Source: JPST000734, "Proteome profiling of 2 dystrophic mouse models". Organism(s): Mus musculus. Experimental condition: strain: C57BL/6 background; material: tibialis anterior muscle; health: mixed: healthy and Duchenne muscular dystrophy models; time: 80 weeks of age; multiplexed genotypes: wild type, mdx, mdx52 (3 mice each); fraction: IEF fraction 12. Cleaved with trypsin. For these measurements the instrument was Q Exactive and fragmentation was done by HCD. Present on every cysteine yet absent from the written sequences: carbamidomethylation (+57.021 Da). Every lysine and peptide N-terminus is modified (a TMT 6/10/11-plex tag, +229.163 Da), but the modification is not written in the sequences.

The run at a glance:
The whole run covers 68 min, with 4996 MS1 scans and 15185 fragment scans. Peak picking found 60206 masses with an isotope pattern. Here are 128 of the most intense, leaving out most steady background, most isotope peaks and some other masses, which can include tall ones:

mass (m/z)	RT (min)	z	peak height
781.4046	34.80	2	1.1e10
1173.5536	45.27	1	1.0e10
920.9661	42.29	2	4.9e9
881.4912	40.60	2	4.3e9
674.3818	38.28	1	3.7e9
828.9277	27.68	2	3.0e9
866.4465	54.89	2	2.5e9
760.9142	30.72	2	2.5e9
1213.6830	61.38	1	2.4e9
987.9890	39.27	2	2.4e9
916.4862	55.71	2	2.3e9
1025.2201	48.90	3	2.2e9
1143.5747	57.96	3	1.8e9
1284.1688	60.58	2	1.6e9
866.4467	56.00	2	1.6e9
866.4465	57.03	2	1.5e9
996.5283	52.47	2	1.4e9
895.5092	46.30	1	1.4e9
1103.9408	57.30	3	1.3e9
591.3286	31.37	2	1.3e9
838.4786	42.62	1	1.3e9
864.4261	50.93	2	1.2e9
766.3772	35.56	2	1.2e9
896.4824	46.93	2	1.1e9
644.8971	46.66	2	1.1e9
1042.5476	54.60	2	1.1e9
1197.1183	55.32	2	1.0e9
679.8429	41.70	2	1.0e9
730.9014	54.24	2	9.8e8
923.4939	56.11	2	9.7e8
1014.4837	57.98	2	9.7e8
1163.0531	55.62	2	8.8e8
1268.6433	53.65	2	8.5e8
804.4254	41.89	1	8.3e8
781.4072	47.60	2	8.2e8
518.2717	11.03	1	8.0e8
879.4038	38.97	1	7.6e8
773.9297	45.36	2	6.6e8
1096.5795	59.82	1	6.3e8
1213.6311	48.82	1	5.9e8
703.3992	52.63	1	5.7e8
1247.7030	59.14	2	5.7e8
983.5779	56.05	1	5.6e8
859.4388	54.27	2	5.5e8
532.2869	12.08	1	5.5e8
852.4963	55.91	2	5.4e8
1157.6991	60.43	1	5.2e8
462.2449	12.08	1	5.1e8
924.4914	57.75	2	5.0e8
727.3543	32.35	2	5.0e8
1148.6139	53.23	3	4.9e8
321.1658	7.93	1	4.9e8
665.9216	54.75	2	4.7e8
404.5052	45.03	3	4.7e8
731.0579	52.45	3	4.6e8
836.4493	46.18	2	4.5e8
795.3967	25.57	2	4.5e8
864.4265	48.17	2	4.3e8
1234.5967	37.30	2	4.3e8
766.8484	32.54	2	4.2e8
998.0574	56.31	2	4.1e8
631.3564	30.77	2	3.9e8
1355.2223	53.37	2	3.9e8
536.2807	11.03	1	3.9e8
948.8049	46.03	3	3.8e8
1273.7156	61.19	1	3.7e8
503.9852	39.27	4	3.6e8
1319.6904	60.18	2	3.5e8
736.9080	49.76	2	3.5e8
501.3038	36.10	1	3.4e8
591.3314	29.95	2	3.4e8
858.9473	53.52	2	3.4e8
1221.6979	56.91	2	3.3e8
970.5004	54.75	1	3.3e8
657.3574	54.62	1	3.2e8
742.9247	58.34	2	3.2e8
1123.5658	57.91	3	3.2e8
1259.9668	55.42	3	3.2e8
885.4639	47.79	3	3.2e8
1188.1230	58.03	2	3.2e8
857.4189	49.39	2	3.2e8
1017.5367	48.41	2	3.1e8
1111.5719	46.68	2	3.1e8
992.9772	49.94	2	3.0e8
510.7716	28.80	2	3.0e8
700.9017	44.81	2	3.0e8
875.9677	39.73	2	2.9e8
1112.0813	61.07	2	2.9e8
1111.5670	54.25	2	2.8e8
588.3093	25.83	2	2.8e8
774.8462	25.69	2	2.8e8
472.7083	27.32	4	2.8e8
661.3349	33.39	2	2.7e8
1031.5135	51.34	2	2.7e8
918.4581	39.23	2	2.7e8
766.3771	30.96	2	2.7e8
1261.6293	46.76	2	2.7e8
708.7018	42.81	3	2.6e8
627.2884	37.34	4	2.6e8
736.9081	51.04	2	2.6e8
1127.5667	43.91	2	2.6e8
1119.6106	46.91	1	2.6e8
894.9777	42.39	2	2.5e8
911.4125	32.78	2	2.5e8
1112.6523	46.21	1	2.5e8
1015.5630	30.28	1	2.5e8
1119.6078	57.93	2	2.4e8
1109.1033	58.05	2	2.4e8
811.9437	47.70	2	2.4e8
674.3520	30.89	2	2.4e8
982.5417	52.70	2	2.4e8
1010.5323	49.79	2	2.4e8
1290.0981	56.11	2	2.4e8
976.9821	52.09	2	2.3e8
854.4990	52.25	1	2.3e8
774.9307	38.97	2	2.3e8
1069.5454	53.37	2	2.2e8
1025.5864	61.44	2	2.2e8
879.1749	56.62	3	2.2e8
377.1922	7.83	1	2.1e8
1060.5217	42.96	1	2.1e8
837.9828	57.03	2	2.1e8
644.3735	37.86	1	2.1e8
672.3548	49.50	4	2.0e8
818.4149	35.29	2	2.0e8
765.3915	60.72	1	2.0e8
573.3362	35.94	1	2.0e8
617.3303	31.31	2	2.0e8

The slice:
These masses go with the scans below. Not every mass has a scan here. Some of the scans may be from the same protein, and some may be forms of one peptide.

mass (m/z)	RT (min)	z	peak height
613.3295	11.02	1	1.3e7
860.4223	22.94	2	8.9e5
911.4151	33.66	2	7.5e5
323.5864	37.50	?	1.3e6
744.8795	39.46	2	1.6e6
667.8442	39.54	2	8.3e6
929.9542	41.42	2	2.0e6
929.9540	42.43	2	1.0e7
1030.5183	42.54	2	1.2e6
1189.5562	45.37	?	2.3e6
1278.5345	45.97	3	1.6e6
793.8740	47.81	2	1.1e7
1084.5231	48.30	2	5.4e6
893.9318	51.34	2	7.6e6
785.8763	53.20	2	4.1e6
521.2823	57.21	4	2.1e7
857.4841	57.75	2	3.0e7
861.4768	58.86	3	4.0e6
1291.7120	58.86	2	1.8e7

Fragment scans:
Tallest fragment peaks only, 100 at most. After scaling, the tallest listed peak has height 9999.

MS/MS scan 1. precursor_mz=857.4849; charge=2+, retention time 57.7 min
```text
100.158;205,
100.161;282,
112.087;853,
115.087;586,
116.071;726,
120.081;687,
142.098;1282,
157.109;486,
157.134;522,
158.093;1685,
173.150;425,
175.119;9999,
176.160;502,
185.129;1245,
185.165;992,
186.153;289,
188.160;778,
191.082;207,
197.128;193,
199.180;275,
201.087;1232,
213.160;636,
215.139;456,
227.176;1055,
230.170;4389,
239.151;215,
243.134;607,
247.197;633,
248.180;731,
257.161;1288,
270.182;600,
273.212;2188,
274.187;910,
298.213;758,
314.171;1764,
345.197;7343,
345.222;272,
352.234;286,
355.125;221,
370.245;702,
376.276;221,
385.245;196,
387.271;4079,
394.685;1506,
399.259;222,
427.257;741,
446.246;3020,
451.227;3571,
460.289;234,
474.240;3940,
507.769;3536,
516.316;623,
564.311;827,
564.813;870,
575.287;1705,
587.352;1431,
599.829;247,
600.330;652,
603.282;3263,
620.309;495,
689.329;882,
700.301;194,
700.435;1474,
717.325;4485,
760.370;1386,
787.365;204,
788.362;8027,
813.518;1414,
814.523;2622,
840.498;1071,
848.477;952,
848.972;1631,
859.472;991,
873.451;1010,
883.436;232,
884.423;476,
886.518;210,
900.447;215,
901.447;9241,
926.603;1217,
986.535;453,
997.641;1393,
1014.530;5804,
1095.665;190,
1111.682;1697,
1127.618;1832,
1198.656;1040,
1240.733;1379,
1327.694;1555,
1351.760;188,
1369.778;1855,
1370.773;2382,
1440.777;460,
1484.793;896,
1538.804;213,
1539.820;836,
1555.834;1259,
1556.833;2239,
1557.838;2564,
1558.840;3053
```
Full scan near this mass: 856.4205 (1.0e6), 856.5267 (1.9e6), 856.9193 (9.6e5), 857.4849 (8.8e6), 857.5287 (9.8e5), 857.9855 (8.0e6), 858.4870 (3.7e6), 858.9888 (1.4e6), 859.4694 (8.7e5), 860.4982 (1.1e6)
Proposed sequence: DEENALLLAELVR (99%)
Protein: Carnosine synthase 1 (Carns1, Q6ZPS2)
Fragment matches:
y1	175.119
b6	901.447
b5	788.362
b1	345.197
b7	1014.530
b4	717.325
whole tag	230.170
y3	387.271
b2	474.240
b3	603.282
a2	446.246
y12 M+1	1370.773
y12	1369.778
b8	1127.618
internal LAE	314.171
a3	575.287
y10	1111.682
y1-NH3	158.093
precursor-NH3 2+	848.972
b10	1327.694
y6	700.435
y5	587.352
y7	813.518
y9	997.641
a5	760.370
y11	1240.733
y2-NH3	257.161
internal AL	185.129
internal AE	201.087
y8	926.603
internal LL	227.176
b9	1198.656
a6	873.451
internal LV-CO	185.165
precursor-H2O 2+	848.477
y2	274.187
a4	689.329
immonium R-NH3	112.087
internal ALL	298.213
internal LLAE	427.257
y3-NH3	370.245
internal LV	213.160
y4	516.316
internal EL	243.134
internal AL-CO	157.134
y1-H2O	157.109
b6-NH3	884.423
b11	1440.777
internal EL-CO	215.139
a7	986.535
internal LL-CO	199.180
b6-H2O	883.436
b4-NH3	700.301
y12-H2O	1351.760

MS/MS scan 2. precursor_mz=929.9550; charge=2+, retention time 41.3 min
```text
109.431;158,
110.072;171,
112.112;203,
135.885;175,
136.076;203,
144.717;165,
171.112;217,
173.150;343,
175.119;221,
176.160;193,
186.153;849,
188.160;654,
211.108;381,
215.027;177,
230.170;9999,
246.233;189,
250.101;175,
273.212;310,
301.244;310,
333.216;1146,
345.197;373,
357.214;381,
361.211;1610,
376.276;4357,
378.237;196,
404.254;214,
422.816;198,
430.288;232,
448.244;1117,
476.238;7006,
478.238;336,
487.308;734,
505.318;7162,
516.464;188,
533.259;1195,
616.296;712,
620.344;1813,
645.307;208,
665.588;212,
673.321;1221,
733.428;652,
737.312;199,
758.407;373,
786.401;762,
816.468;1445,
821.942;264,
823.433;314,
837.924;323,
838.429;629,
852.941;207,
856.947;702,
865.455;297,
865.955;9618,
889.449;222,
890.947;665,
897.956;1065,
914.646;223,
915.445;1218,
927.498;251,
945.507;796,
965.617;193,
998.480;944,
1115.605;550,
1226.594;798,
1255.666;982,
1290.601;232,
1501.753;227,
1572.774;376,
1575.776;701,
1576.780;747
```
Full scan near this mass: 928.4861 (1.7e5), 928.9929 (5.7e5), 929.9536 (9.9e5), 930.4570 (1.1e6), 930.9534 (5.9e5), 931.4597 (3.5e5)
Proposed sequence: MDGM[Oxidation]GIEM[Oxidation]IDEK (99%)
Protein: Laminin subunit alpha-2 (Lama2, Q60675)
Fragment matches:
whole tag	230.170
y2	505.318
b2	476.238
y1	376.276
y3	620.344
b1	361.211
y5-CH4SO	816.468
b5-CH4SO	673.321
b7-CH4SO	915.445
b3	533.259
a1	333.216
a2	448.244
precursor-CH4SO 2+	897.956
y6-CH4SO	945.507
b6-CH4SO	786.401
y2-H2O	487.308
b4-CH4SO	616.296
y4	733.428
b5	737.312

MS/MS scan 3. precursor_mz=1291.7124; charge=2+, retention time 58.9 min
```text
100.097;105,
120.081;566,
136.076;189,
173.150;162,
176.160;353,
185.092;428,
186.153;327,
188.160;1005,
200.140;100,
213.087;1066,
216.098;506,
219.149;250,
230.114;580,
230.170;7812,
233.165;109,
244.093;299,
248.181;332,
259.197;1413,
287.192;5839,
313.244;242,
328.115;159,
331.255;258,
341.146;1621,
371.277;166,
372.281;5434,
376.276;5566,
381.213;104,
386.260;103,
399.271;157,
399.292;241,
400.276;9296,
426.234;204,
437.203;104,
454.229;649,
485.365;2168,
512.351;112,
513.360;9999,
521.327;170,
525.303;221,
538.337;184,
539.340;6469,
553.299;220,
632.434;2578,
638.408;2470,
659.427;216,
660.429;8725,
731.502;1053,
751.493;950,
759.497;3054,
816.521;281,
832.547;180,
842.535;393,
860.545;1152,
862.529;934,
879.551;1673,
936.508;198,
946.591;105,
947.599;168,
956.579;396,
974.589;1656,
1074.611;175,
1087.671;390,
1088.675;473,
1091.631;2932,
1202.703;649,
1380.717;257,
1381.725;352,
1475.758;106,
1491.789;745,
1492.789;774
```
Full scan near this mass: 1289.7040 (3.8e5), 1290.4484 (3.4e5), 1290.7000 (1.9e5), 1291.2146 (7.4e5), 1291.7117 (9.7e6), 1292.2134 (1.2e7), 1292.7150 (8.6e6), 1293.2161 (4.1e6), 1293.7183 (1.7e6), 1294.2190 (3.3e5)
Proposed sequence: GLLFVTNIDSSDPDQLVYK (99%)
Protein: Integrin alpha-7 (Itga7, Q61738)
Fragment matches:
b3	513.360
b2	400.276
b4	660.429
whole tag	230.170
y2	539.340
b1	287.192
y1	376.276
a2	372.281
b5	759.497
y7	1091.631
a4	632.434
y3	638.408
a3	485.365
y5	879.551
b7	974.589
internal PDQ	341.146
a1	259.197
b6	860.545
internal DP	213.087
a5	731.502
y4	751.493
y5-NH3	862.529
b12 M+1	1492.789
b12	1491.789
internal PDQL	454.229
b9	1202.703
immonium F	120.081
internal TN	216.098
b8 M+1	1088.675
internal DP-CO	185.092
b7-H2O	956.579
b6-H2O	842.535
b8	1087.671
y10 M+1	1381.725
internal DQ	244.093
y10	1380.717
internal PDQLV	553.299
immonium Y	136.076
a6	832.547
y7-NH3	1074.611
y2-H2O	521.327
internal DPD	328.115
a7	946.591

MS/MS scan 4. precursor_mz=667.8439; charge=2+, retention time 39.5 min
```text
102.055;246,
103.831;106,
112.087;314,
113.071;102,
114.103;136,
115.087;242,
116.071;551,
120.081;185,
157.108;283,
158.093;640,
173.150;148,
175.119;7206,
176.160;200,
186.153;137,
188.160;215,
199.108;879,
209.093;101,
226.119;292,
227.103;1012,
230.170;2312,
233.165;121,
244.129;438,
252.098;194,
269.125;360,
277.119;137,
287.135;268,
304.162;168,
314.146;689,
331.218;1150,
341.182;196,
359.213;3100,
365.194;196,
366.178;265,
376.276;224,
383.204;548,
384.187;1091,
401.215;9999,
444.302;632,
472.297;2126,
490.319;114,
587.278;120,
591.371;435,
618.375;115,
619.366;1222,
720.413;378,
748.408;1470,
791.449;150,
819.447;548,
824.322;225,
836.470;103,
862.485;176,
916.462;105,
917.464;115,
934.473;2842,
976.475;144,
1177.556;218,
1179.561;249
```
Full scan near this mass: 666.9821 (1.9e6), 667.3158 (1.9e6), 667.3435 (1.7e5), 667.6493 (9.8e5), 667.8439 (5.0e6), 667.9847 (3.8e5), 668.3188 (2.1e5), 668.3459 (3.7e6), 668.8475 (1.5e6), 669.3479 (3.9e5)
Proposed sequence: ELFEADPER (99%)
Protein: Glucose-6-phosphate isomerase (Gpi, P06745)
Fragment matches:
y3	401.215
y1	175.119
b1	359.213
b6	934.473
whole tag	230.170
b2	472.297
b4	748.408
b3	619.366
a1	331.218
y3-NH3	384.187
internal PE	227.103
internal PE-CO	199.108
y1-NH3	158.093
a2	444.302
y3-H2O	383.204
b5	819.447
a3	591.371
a4	720.413
immonium R-NH3	112.087
y1-H2O	157.108
y2-NH3	287.135
immonium E	102.055
immonium F	120.081
y2	304.162
a5	791.449
y8	976.475
internal FE	277.119
y5	587.278
b6-H2O M+1	917.464
b6-H2O	916.462
internal PE-H2O	209.093

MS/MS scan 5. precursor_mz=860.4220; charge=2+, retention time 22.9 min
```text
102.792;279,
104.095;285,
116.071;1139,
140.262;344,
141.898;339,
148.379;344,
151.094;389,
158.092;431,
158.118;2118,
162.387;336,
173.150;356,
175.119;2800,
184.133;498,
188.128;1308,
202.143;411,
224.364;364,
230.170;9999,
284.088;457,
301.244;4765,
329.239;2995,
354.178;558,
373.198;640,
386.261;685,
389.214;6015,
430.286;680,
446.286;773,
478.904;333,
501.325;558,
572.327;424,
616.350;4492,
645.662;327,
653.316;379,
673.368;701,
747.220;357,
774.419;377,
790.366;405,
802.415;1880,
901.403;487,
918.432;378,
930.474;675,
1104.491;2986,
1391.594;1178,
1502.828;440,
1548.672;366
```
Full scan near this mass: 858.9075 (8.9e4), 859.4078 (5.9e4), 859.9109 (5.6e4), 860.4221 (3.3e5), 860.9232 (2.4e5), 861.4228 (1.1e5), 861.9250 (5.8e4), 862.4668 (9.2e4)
Proposed sequence: VTADGEQTGQDAE[Methyl]R (85%)
Protein: Laminin subunit alpha-2 (Lama2, Q60675)
Fragment matches:
whole tag	230.170
y3	389.214
a1	301.244
b4	616.350
b1	329.239
y10	1104.491
y1	175.119
b6	802.415
y13	1391.594
b5	673.368
b2	430.286
b7	930.474
b3	501.325
y8-NH3	901.403
y1-NH3	158.092
y7	790.366
y8	918.432
a6	774.419

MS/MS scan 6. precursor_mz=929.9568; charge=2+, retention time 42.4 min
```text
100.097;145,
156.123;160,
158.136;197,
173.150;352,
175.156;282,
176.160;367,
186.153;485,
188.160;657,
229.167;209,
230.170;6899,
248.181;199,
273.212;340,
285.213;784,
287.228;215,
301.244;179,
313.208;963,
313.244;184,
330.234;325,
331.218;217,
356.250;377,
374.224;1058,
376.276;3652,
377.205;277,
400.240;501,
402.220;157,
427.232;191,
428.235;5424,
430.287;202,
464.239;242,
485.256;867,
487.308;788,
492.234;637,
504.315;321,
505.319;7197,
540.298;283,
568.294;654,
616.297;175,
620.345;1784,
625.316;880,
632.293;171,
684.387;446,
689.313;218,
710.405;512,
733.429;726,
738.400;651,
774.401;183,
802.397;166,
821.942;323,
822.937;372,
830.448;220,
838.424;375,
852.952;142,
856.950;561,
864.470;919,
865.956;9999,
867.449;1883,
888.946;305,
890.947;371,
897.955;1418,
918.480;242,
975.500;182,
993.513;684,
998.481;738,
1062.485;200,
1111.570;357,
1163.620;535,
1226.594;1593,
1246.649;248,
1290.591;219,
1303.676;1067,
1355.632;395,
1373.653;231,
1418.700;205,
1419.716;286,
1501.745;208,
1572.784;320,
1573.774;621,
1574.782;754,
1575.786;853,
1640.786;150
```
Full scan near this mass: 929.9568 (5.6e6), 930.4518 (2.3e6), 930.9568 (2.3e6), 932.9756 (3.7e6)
Same precursor as scan 2. A modification may sit on another residue here, which would move the fragments between the two sites. Recurring here: scan 2's y1, y2, y3 and y4.
Proposed sequence: M[Oxidation]DGM[Oxidation]GIEMIDEK (99%)
Protein: Laminin subunit alpha-2 (Lama2, Q60675)
Fragment matches:
y2	505.319
whole tag	230.170
b2-CH4SO	428.235
y1	376.276
y3	620.345
precursor-CH4SO 2+	897.955
y10-CH4SO	1303.676
y5	864.470
b3-CH4SO	485.256
y2-H2O	487.308
y4	733.429
y6	993.513
b2	492.234
y8	1163.620
b1	377.205
y9-CH4SO	1246.649
a2	464.239
b10-CH4SO	1290.591
b5-CH4SO	689.313
y11-CH4SO	1418.700
b8-CH4SO	1062.485
y6-H2O	975.500
b4-CH4SO	632.293
b6-CH4SO	802.397

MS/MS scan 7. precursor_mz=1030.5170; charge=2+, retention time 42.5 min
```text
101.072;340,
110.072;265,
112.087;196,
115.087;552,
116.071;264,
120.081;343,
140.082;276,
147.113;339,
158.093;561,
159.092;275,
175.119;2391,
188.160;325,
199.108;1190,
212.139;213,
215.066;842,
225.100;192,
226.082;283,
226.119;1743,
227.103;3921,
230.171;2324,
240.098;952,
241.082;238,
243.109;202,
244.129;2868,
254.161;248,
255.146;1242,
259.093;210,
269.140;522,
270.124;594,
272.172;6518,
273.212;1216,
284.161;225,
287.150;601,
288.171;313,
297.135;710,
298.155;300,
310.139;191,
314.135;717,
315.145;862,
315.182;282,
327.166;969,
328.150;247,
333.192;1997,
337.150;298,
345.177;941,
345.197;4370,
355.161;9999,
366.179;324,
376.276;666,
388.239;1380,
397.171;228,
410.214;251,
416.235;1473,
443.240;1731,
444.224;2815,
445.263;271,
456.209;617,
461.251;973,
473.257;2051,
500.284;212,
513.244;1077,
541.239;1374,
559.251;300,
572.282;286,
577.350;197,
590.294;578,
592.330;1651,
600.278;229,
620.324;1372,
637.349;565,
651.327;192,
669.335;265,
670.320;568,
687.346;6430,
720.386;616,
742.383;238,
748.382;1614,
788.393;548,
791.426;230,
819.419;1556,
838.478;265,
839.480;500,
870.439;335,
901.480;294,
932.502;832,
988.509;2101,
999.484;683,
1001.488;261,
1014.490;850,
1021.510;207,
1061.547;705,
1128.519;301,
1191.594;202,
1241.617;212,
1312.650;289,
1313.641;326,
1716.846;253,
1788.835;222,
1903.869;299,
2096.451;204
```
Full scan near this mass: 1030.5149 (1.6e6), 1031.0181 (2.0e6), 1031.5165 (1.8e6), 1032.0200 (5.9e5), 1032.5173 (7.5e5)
Proposed sequence: DAGFQALEEQNQVEPR (99%)
Protein: Golgi integral membrane protein 4 (Golim4, Q8BXA1)
Fragment matches:
y2	272.172
b1	345.197
y1	175.119
whole tag	230.171
b3	473.257
a4	592.330
b5	748.382
b6	819.419
b2	416.235
a2	388.239
b4	620.324
y2-NH3	255.146
b7	932.502
b8	1061.547
y8	999.484
a5	720.386
y1-NH3	158.093
immonium F	120.081
immonium Q	101.072
y7	870.439
y9	1128.519
y11	1312.650
a3	445.263
y2-H2O	254.161
y6	742.383
a6	791.426
y10	1241.617
y4	500.284
precursor-H2O 2+	1021.510
immonium R-NH3	112.087

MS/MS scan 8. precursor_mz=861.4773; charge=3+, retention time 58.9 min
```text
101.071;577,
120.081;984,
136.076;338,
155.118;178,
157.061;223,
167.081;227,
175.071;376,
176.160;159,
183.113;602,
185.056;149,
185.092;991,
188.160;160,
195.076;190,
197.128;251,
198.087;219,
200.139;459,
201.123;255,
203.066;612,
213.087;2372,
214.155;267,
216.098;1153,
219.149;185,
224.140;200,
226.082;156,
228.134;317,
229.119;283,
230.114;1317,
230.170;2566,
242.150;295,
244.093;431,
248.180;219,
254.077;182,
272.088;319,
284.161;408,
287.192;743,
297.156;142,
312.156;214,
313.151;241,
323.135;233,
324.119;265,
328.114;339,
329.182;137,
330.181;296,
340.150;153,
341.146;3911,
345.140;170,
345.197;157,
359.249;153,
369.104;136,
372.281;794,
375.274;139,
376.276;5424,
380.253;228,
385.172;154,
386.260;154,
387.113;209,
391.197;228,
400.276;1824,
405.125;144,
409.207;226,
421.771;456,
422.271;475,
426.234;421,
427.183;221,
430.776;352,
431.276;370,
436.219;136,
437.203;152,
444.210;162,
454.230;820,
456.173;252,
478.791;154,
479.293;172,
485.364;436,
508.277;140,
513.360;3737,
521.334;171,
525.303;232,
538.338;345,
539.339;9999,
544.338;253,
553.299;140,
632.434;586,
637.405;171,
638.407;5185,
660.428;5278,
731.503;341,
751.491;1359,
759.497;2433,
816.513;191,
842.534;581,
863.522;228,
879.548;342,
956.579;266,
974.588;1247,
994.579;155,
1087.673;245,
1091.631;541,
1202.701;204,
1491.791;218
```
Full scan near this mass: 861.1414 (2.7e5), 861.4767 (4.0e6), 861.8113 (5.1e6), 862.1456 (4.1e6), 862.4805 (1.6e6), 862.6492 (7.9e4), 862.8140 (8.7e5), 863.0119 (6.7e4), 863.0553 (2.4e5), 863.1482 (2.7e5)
The same neutral mass as scan 3, at another charge and at about the same time. Recurring here: scan 3's b9, b12, y1, y2, y3, y4, y5 and y7.
Proposed sequence: GLLFVTNIDSSDPDQLVYK (99%)
Protein: Integrin alpha-7 (Itga7, Q61738)
Fragment matches:
y2	539.339
y1	376.276
b4	660.428
y3	638.407
internal PDQ	341.146
b3	513.360
whole tag	230.170
b5	759.497
internal DP	213.087
b2	400.276
y4	751.491
b7	974.588
internal TN	216.098
internal DP-CO	185.092
immonium F	120.081
internal PDQL	454.230
a2	372.281
b1	287.192
internal DS	203.066
internal VT-H2O	183.113
a4	632.434
b6-H2O	842.534
immonium Q	101.071
y7	1091.631
internal NI-CO	200.139
a3	485.364
internal DQ	244.093
internal SS	175.071
y5	879.548
a5	731.503
internal DPD	328.114
immonium Y	136.076
internal NI	228.134
internal QL	242.150
internal ID	229.119
internal QL-CO	214.155
b7-H2O	956.579
internal VT	201.123
internal DPDQ	456.173
b8	1087.673
internal SS-H2O	157.061
internal TN-H2O	198.087
b12	1491.791
b9	1202.701
internal TNID	444.210
y6	994.579
y1-NH3	359.249
internal DS-H2O	185.056
internal DSSD	405.125
internal PDQLV	553.299
internal TNI	329.182

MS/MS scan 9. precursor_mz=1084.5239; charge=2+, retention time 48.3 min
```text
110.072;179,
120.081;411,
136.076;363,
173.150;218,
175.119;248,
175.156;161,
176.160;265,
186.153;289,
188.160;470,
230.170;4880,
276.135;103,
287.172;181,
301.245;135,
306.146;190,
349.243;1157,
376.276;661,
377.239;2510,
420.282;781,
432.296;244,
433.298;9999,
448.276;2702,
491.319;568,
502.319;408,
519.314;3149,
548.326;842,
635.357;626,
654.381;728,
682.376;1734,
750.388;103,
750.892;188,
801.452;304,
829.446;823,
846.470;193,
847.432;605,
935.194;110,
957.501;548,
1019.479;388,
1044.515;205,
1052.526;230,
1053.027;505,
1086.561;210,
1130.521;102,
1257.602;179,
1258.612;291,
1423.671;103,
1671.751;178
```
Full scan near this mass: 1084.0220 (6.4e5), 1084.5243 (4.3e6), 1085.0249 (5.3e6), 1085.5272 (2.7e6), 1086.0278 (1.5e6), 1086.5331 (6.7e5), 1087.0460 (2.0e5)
Proposed sequence: FAAYFQQGDM[Oxidation]ESN[Deamidated]GK (99%)
Protein: Glucose-6-phosphate isomerase (Gpi, P06745)
Fragment matches:
y2	433.298
whole tag	230.170
b3	519.314
b2	448.276
b1	377.239
b4	682.376
a1	349.243
y3	548.326
b5	829.446
a2	420.282
a4	654.381
y1	376.276
y4	635.357
y6-CH4SO	847.432
a3	491.319
b6	957.501
precursor-CH4SO 2+ M+1	1053.027
immonium F	120.081
y8-CH4SO	1019.479
immonium Y	136.076
a5	801.452
precursor-CH4SO 2+	1052.526
internal AAY	306.146
b9	1257.602
b13-CH4SO	1671.751
internal FQ	276.135

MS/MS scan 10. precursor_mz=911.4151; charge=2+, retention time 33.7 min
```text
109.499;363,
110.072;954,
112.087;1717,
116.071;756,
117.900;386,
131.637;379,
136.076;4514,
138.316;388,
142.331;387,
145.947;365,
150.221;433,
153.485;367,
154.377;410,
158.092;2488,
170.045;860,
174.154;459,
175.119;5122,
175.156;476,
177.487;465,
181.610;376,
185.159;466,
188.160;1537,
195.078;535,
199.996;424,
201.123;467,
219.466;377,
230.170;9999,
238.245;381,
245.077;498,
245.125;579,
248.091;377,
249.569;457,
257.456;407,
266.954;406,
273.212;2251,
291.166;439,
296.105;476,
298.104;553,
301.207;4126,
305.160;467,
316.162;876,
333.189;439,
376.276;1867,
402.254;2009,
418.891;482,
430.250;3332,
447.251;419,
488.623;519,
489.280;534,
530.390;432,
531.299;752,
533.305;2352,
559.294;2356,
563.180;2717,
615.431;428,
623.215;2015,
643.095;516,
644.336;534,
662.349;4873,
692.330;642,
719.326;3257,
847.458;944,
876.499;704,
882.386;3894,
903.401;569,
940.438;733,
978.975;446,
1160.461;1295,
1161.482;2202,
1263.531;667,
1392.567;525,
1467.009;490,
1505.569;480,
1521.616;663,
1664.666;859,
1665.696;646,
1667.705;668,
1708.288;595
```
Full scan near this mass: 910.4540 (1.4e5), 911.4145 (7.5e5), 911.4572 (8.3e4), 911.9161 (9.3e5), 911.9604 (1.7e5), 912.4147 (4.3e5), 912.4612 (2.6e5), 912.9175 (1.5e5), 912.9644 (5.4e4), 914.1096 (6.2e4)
Proposed sequence: AEECYYDETVASR (99%)
Protein: Laminin subunit alpha-2 (Lama2, Q60675)
Fragment matches:
whole tag	230.170
y1	175.119
y6	662.349
immonium Y	136.076
b1	301.207
b5	882.386
b2	430.250
b4	719.326
y1-NH3	158.092
b3	559.294
y5	533.305
a1	273.212
a2	402.254
immonium R-NH3	112.087
y3-NH3	316.162
a3	531.299
y8	940.438
y10	1263.531
y12	1521.616
y2-NH3	245.125
y6-H2O	644.336
y11	1392.567
internal DE	245.077
internal TV	201.123
y3	333.189

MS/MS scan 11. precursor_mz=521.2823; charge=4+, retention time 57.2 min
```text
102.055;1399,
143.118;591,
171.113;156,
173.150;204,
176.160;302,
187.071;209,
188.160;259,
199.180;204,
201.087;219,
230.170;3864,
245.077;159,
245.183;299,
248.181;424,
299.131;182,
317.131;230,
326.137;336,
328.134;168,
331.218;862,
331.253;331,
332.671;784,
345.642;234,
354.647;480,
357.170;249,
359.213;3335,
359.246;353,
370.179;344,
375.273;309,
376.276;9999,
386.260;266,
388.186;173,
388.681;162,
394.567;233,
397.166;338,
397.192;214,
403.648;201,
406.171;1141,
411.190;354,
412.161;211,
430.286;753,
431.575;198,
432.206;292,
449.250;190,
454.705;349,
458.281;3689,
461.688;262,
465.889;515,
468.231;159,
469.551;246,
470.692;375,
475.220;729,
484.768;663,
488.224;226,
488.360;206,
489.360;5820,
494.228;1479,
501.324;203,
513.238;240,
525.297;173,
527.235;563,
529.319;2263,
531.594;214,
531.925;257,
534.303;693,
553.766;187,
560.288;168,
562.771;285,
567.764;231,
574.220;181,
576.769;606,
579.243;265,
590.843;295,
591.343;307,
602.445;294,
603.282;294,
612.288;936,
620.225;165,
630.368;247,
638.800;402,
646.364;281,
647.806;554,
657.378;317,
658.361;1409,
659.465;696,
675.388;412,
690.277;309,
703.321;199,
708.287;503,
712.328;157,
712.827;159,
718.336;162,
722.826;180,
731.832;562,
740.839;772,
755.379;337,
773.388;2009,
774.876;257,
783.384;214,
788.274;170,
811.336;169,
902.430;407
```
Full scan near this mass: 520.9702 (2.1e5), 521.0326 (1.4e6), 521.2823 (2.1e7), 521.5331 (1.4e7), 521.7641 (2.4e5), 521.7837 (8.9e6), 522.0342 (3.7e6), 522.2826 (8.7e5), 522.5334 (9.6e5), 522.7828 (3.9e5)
Proposed sequence: unknown

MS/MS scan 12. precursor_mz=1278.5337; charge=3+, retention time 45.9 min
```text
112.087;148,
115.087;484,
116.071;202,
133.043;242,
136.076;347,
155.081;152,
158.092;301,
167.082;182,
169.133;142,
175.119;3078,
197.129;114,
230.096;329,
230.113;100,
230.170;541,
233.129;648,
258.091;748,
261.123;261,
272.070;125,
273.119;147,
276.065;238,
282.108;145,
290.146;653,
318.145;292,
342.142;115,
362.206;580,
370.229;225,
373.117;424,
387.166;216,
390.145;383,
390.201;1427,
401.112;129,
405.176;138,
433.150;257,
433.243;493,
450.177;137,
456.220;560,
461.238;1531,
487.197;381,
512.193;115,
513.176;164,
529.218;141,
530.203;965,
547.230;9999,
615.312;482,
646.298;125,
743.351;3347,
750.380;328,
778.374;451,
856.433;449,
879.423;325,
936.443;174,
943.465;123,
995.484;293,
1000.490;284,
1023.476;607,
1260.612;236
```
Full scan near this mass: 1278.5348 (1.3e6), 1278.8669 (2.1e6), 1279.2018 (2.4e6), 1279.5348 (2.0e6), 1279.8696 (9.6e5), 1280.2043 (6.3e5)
Proposed sequence: CAPGYTGSPSSPGGSCQECECDPYGSLPVPCDR (99%)
Protein: Laminin subunit alpha-2 (Lama2, Q60675)
Fragment matches:
y4	547.230
y6	743.351
y1	175.119
b2	461.238
b1	390.201
y4-NH3	530.203
internal PC	258.091
y2	290.146
internal PY-CO	233.129
b8	1023.476
a1	362.206
whole tag	230.170
a2	433.243
b4	615.312
b5	778.374
y7	856.433
internal CDP	373.117
immonium Y	136.076
internal PC-CO	230.096
a5	750.380
b6	879.423
y1-NH3	158.092
a8	995.484
internal PGY	318.145
y9	1000.490
internal PY	261.123
y3-NH3	433.150
immonium C(cam)	133.043
internal CD	276.065
y11	1260.612
b7	936.443
internal PG	155.081
immonium R-NH3	112.087
y2-NH3	273.119
internal PV-CO	169.133
y4-H2O	529.218
internal PYGS	405.176
y3	450.177
y5	646.298
y8	943.465
internal PV	197.129

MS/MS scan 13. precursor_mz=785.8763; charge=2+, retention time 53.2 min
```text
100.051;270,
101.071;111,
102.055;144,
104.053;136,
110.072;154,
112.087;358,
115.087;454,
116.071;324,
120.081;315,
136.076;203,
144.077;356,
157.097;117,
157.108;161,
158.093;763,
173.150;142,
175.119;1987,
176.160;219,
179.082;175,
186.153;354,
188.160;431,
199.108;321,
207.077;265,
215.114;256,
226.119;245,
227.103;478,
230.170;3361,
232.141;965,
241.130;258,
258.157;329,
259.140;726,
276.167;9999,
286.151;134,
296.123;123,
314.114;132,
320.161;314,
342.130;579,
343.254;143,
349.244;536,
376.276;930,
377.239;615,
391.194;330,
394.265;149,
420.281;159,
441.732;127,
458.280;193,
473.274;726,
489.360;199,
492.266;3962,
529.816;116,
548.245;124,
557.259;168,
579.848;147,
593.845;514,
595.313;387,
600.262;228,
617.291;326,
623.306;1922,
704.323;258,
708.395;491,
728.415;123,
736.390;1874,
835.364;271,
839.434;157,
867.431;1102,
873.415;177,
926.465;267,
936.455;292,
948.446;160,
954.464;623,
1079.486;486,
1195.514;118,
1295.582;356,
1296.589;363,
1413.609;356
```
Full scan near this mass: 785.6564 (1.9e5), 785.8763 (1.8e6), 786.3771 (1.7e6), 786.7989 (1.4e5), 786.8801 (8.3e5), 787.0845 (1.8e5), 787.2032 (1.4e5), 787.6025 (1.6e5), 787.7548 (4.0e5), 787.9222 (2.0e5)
Proposed sequence: FDMLMSPEDTR (99%)
Protein: Leucine-rich repeat-containing protein 20 (Lrrc20, Q8CI70)
Fragment matches:
y2	276.167
b2	492.266
whole tag	230.170
y1	175.119
b3	623.306
b4	736.390
b5	867.431
y1-NH3	158.093
y2-NH3	259.140
b6	954.464
b1	377.239
internal PED	342.130
a1	349.244
a4	708.395
y9	1079.486
internal PE	227.103
a3	595.313
b9 M+1	1296.589
immonium R-NH3	112.087
b9	1295.582
y3	391.194
y2-H2O	258.157
y5	617.291
internal PE-CO	199.108
immonium F	120.081
b6-H2O	936.455
y7	835.364
a6	926.465
y6	704.323
y5-NH3	600.262
y1-H2O	157.108
y8	948.446
a5	839.434
immonium E	102.055
immonium M	104.053

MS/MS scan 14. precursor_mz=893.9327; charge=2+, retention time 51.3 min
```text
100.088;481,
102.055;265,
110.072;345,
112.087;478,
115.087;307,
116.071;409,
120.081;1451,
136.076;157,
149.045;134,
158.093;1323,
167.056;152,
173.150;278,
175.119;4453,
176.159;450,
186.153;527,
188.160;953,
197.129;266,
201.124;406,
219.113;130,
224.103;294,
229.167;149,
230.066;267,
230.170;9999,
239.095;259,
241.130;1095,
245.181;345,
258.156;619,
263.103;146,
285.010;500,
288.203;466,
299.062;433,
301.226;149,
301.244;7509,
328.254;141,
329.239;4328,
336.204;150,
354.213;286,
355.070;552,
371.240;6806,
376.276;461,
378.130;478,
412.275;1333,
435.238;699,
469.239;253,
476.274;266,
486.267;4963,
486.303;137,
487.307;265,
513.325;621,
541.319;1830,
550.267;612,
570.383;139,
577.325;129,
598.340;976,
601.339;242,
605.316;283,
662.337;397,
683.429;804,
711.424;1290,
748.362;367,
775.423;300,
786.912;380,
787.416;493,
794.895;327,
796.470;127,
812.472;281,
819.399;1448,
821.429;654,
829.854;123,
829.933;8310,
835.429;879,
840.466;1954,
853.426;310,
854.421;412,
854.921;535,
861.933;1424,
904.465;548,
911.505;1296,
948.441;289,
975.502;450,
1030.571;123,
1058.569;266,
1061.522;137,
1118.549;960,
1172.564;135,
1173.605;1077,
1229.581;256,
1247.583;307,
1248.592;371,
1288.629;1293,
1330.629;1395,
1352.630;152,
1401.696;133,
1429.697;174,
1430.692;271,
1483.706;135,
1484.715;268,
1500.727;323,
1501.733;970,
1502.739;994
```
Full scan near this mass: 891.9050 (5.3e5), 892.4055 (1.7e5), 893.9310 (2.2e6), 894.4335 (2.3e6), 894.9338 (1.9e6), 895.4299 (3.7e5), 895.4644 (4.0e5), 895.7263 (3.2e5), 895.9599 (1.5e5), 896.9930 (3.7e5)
Proposed sequence: VM[Oxidation]EGLEAFDDLM[Oxidation]R (98%)
Protein: Prostaglandin E synthase 2 (Ptges2, Q8BWM0)
Fragment matches:
whole tag	230.170
a1	301.244
y3-CH4SO	371.240
y4-CH4SO	486.267
y1	175.119
b1	329.239
b6-CH4SO	840.466
b3-CH4SO	541.319
immonium F	120.081
y7-CH4SO	819.399
precursor-CH4SO 2+	861.933
b2-CH4SO	412.275
y1-NH3	158.093
b7-CH4SO	911.505
b10-CH4SO	1288.629
b5-CH4SO	711.424
b9-CH4SO	1173.605
b4-CH4SO	598.340
y10-CH4SO	1118.549
y3	435.238
y2-CH4SO	258.156
y4	550.267
b6	904.465
internal FDD	378.130
immonium R-NH3	112.087
b7	975.502
b4	662.337
y11-CH4SO M+1	1248.592
y6-CH4SO	748.362
y11-CH4SO	1247.583
b5	775.423
y8-CH4SO	948.441
b3	605.316
b2	476.274
b8-CH4SO	1058.569
immonium E	102.055
b10	1352.630
y9-CH4SO	1061.522
a3	577.325

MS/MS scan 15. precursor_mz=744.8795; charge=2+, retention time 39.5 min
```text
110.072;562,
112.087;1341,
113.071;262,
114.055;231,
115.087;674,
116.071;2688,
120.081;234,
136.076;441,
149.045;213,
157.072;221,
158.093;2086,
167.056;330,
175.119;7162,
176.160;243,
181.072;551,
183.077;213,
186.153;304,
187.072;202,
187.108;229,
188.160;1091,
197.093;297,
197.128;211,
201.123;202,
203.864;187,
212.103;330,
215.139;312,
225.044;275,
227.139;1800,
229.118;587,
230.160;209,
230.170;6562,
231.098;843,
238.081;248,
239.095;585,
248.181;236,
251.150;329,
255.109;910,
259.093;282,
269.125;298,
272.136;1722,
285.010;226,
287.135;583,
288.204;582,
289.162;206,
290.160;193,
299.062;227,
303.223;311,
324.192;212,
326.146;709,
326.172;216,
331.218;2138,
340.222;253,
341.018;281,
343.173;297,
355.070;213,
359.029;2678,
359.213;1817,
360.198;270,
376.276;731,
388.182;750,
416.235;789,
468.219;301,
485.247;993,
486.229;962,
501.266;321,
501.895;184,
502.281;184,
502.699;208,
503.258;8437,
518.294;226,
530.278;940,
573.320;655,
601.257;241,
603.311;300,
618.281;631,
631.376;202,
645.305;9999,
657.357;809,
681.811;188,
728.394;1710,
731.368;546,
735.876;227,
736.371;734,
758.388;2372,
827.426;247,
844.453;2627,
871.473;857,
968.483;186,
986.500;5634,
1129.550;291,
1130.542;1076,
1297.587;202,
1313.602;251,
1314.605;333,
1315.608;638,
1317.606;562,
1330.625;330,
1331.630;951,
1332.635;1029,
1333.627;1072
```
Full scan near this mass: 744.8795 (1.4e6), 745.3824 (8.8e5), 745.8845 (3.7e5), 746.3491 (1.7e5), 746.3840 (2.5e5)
Proposed sequence: EGNDILDE[Methyl]ANR (90%)
Protein: Laminin subunit alpha-2 (Lama2, Q60675)
Fragment matches:
b4	645.305
y4	503.258
y1	175.119
whole tag	230.170
b7	986.500
y7	844.453
b5	758.388
a1	331.218
y1-NH3	158.093
b1	359.213
y2-NH3	272.136
immonium R-NH3	112.087
y10	1130.542
y4-H2O	485.247
y4-NH3	486.229
b3	530.278
b6	871.473
internal DE[Methyl]-CO	231.098
b2	416.235
precursor-NH3 2+	736.371
y5	618.281
internal DI	229.118
y6	731.368
y3-NH3	343.173
b8	1129.550
internal DE[Methyl]	259.093
y3	360.198
y7-NH3	827.426
y5-NH3	601.257
precursor-H2O 2+	735.876
y2	289.162
internal DI-CO	201.123
b7-H2O	968.483
a3	502.281

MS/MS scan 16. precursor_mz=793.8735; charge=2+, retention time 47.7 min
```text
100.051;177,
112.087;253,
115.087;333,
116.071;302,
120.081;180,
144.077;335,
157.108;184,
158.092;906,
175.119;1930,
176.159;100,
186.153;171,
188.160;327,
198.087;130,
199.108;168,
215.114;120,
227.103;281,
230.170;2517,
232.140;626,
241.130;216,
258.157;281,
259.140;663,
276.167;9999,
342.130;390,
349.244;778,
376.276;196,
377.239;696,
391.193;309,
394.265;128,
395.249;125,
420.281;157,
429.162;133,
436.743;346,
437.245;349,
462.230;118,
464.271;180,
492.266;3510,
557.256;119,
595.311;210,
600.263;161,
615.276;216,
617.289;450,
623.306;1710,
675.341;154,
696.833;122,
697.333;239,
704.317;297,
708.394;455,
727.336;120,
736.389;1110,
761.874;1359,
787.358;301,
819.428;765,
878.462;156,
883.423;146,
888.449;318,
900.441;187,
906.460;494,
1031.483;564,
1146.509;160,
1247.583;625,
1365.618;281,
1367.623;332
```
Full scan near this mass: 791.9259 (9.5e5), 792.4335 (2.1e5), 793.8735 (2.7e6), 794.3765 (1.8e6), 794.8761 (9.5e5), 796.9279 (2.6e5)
Compared with scan 13, this peptide measures about 15.99 Da heavier. The peaks in common include scan 13's b2, b3, b4, y1, y2, y3, y5 and y6. Moved by the same mass: scan 13's b5 to 883.423.
Proposed sequence: FDMLM[Oxidation]SPEDTR (99%)
Protein: Leucine-rich repeat-containing protein 20 (Lrrc20, Q8CI70)
Fragment matches:
y2	276.167
b2	492.266
whole tag	230.170
y1	175.119
b3	623.306
precursor-CH4SO 2+	761.874
b4	736.389
y1-NH3	158.092
a1	349.244
b5-CH4SO	819.428
b1	377.239
y2-NH3	259.140
b9-CH4SO	1247.583
y9-CH4SO	1031.483
b6-CH4SO	906.460
a4	708.394
y5	617.289
internal PED	342.130
y3	391.193
y7-CH4SO	787.358
y6	704.317
y2-H2O	258.157
internal PE	227.103
immonium R-NH3	112.087
a3	595.311
y8-CH4SO	900.441
y1-H2O	157.108
immonium F	120.081
a2	464.271
internal PE-CO	199.108
y5-NH3	600.263
y10-CH4SO	1146.509
b5	883.423
internal SPED	429.162

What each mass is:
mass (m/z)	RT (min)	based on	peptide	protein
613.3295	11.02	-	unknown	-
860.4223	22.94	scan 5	VTADGEQTGQDAE[Methyl]R	Lama2
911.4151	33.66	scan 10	AEECYYDETVASR	Lama2
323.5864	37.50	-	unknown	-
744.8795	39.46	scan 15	EGNDILDE[Methyl]ANR	Lama2
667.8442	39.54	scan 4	ELFEADPER	Gpi
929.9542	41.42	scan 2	MDGM[Oxidation]GIEM[Oxidation]IDEK	Lama2
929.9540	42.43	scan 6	M[Oxidation]DGM[Oxidation]GIEMIDEK	Lama2
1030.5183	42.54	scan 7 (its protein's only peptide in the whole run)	DAGFQALEEQNQVEPR	Golim4 (rests on one peptide)
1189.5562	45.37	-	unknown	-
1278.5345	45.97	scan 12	CAPGYTGSPSSPGGSCQECECDPYGSLPVPCDR	Lama2
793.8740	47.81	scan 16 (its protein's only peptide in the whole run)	FDMLM[Oxidation]SPEDTR	Lrrc20 (rests on one peptide)
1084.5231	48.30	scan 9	FAAYFQQGDM[Oxidation]ESN[Deamidated]GK	Gpi
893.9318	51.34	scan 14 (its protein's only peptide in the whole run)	VM[Oxidation]EGLEAFDDLM[Oxidation]R	Ptges2 (rests on one peptide)
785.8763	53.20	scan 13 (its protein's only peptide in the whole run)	FDMLMSPEDTR	Lrrc20 (rests on one peptide)
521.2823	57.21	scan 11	unknown	-
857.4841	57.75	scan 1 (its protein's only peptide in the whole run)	DEENALLLAELVR	Carns1 (rests on one peptide)
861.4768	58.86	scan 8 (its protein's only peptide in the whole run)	GLLFVTNIDSSDPDQLVYK	Itga7 (rests on one peptide)
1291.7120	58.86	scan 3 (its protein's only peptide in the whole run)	GLLFVTNIDSSDPDQLVYK	Itga7 (rests on one peptide)

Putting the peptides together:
- Scans 2, 5, 6, 10, 12 and 15: 5 peptides of Laminin subunit alpha-2 (Lama2, Q60675). These scans cover residues 346-358, 1505-1537, 1653-1666, 1830-1840 and 2981-2992 of its 3118 residues.
- Scans 4 and 9: 2 peptides of Glucose-6-phosphate isomerase (Gpi, P06745). These scans cover residues 28-36 and 348-362 of its 558 residues.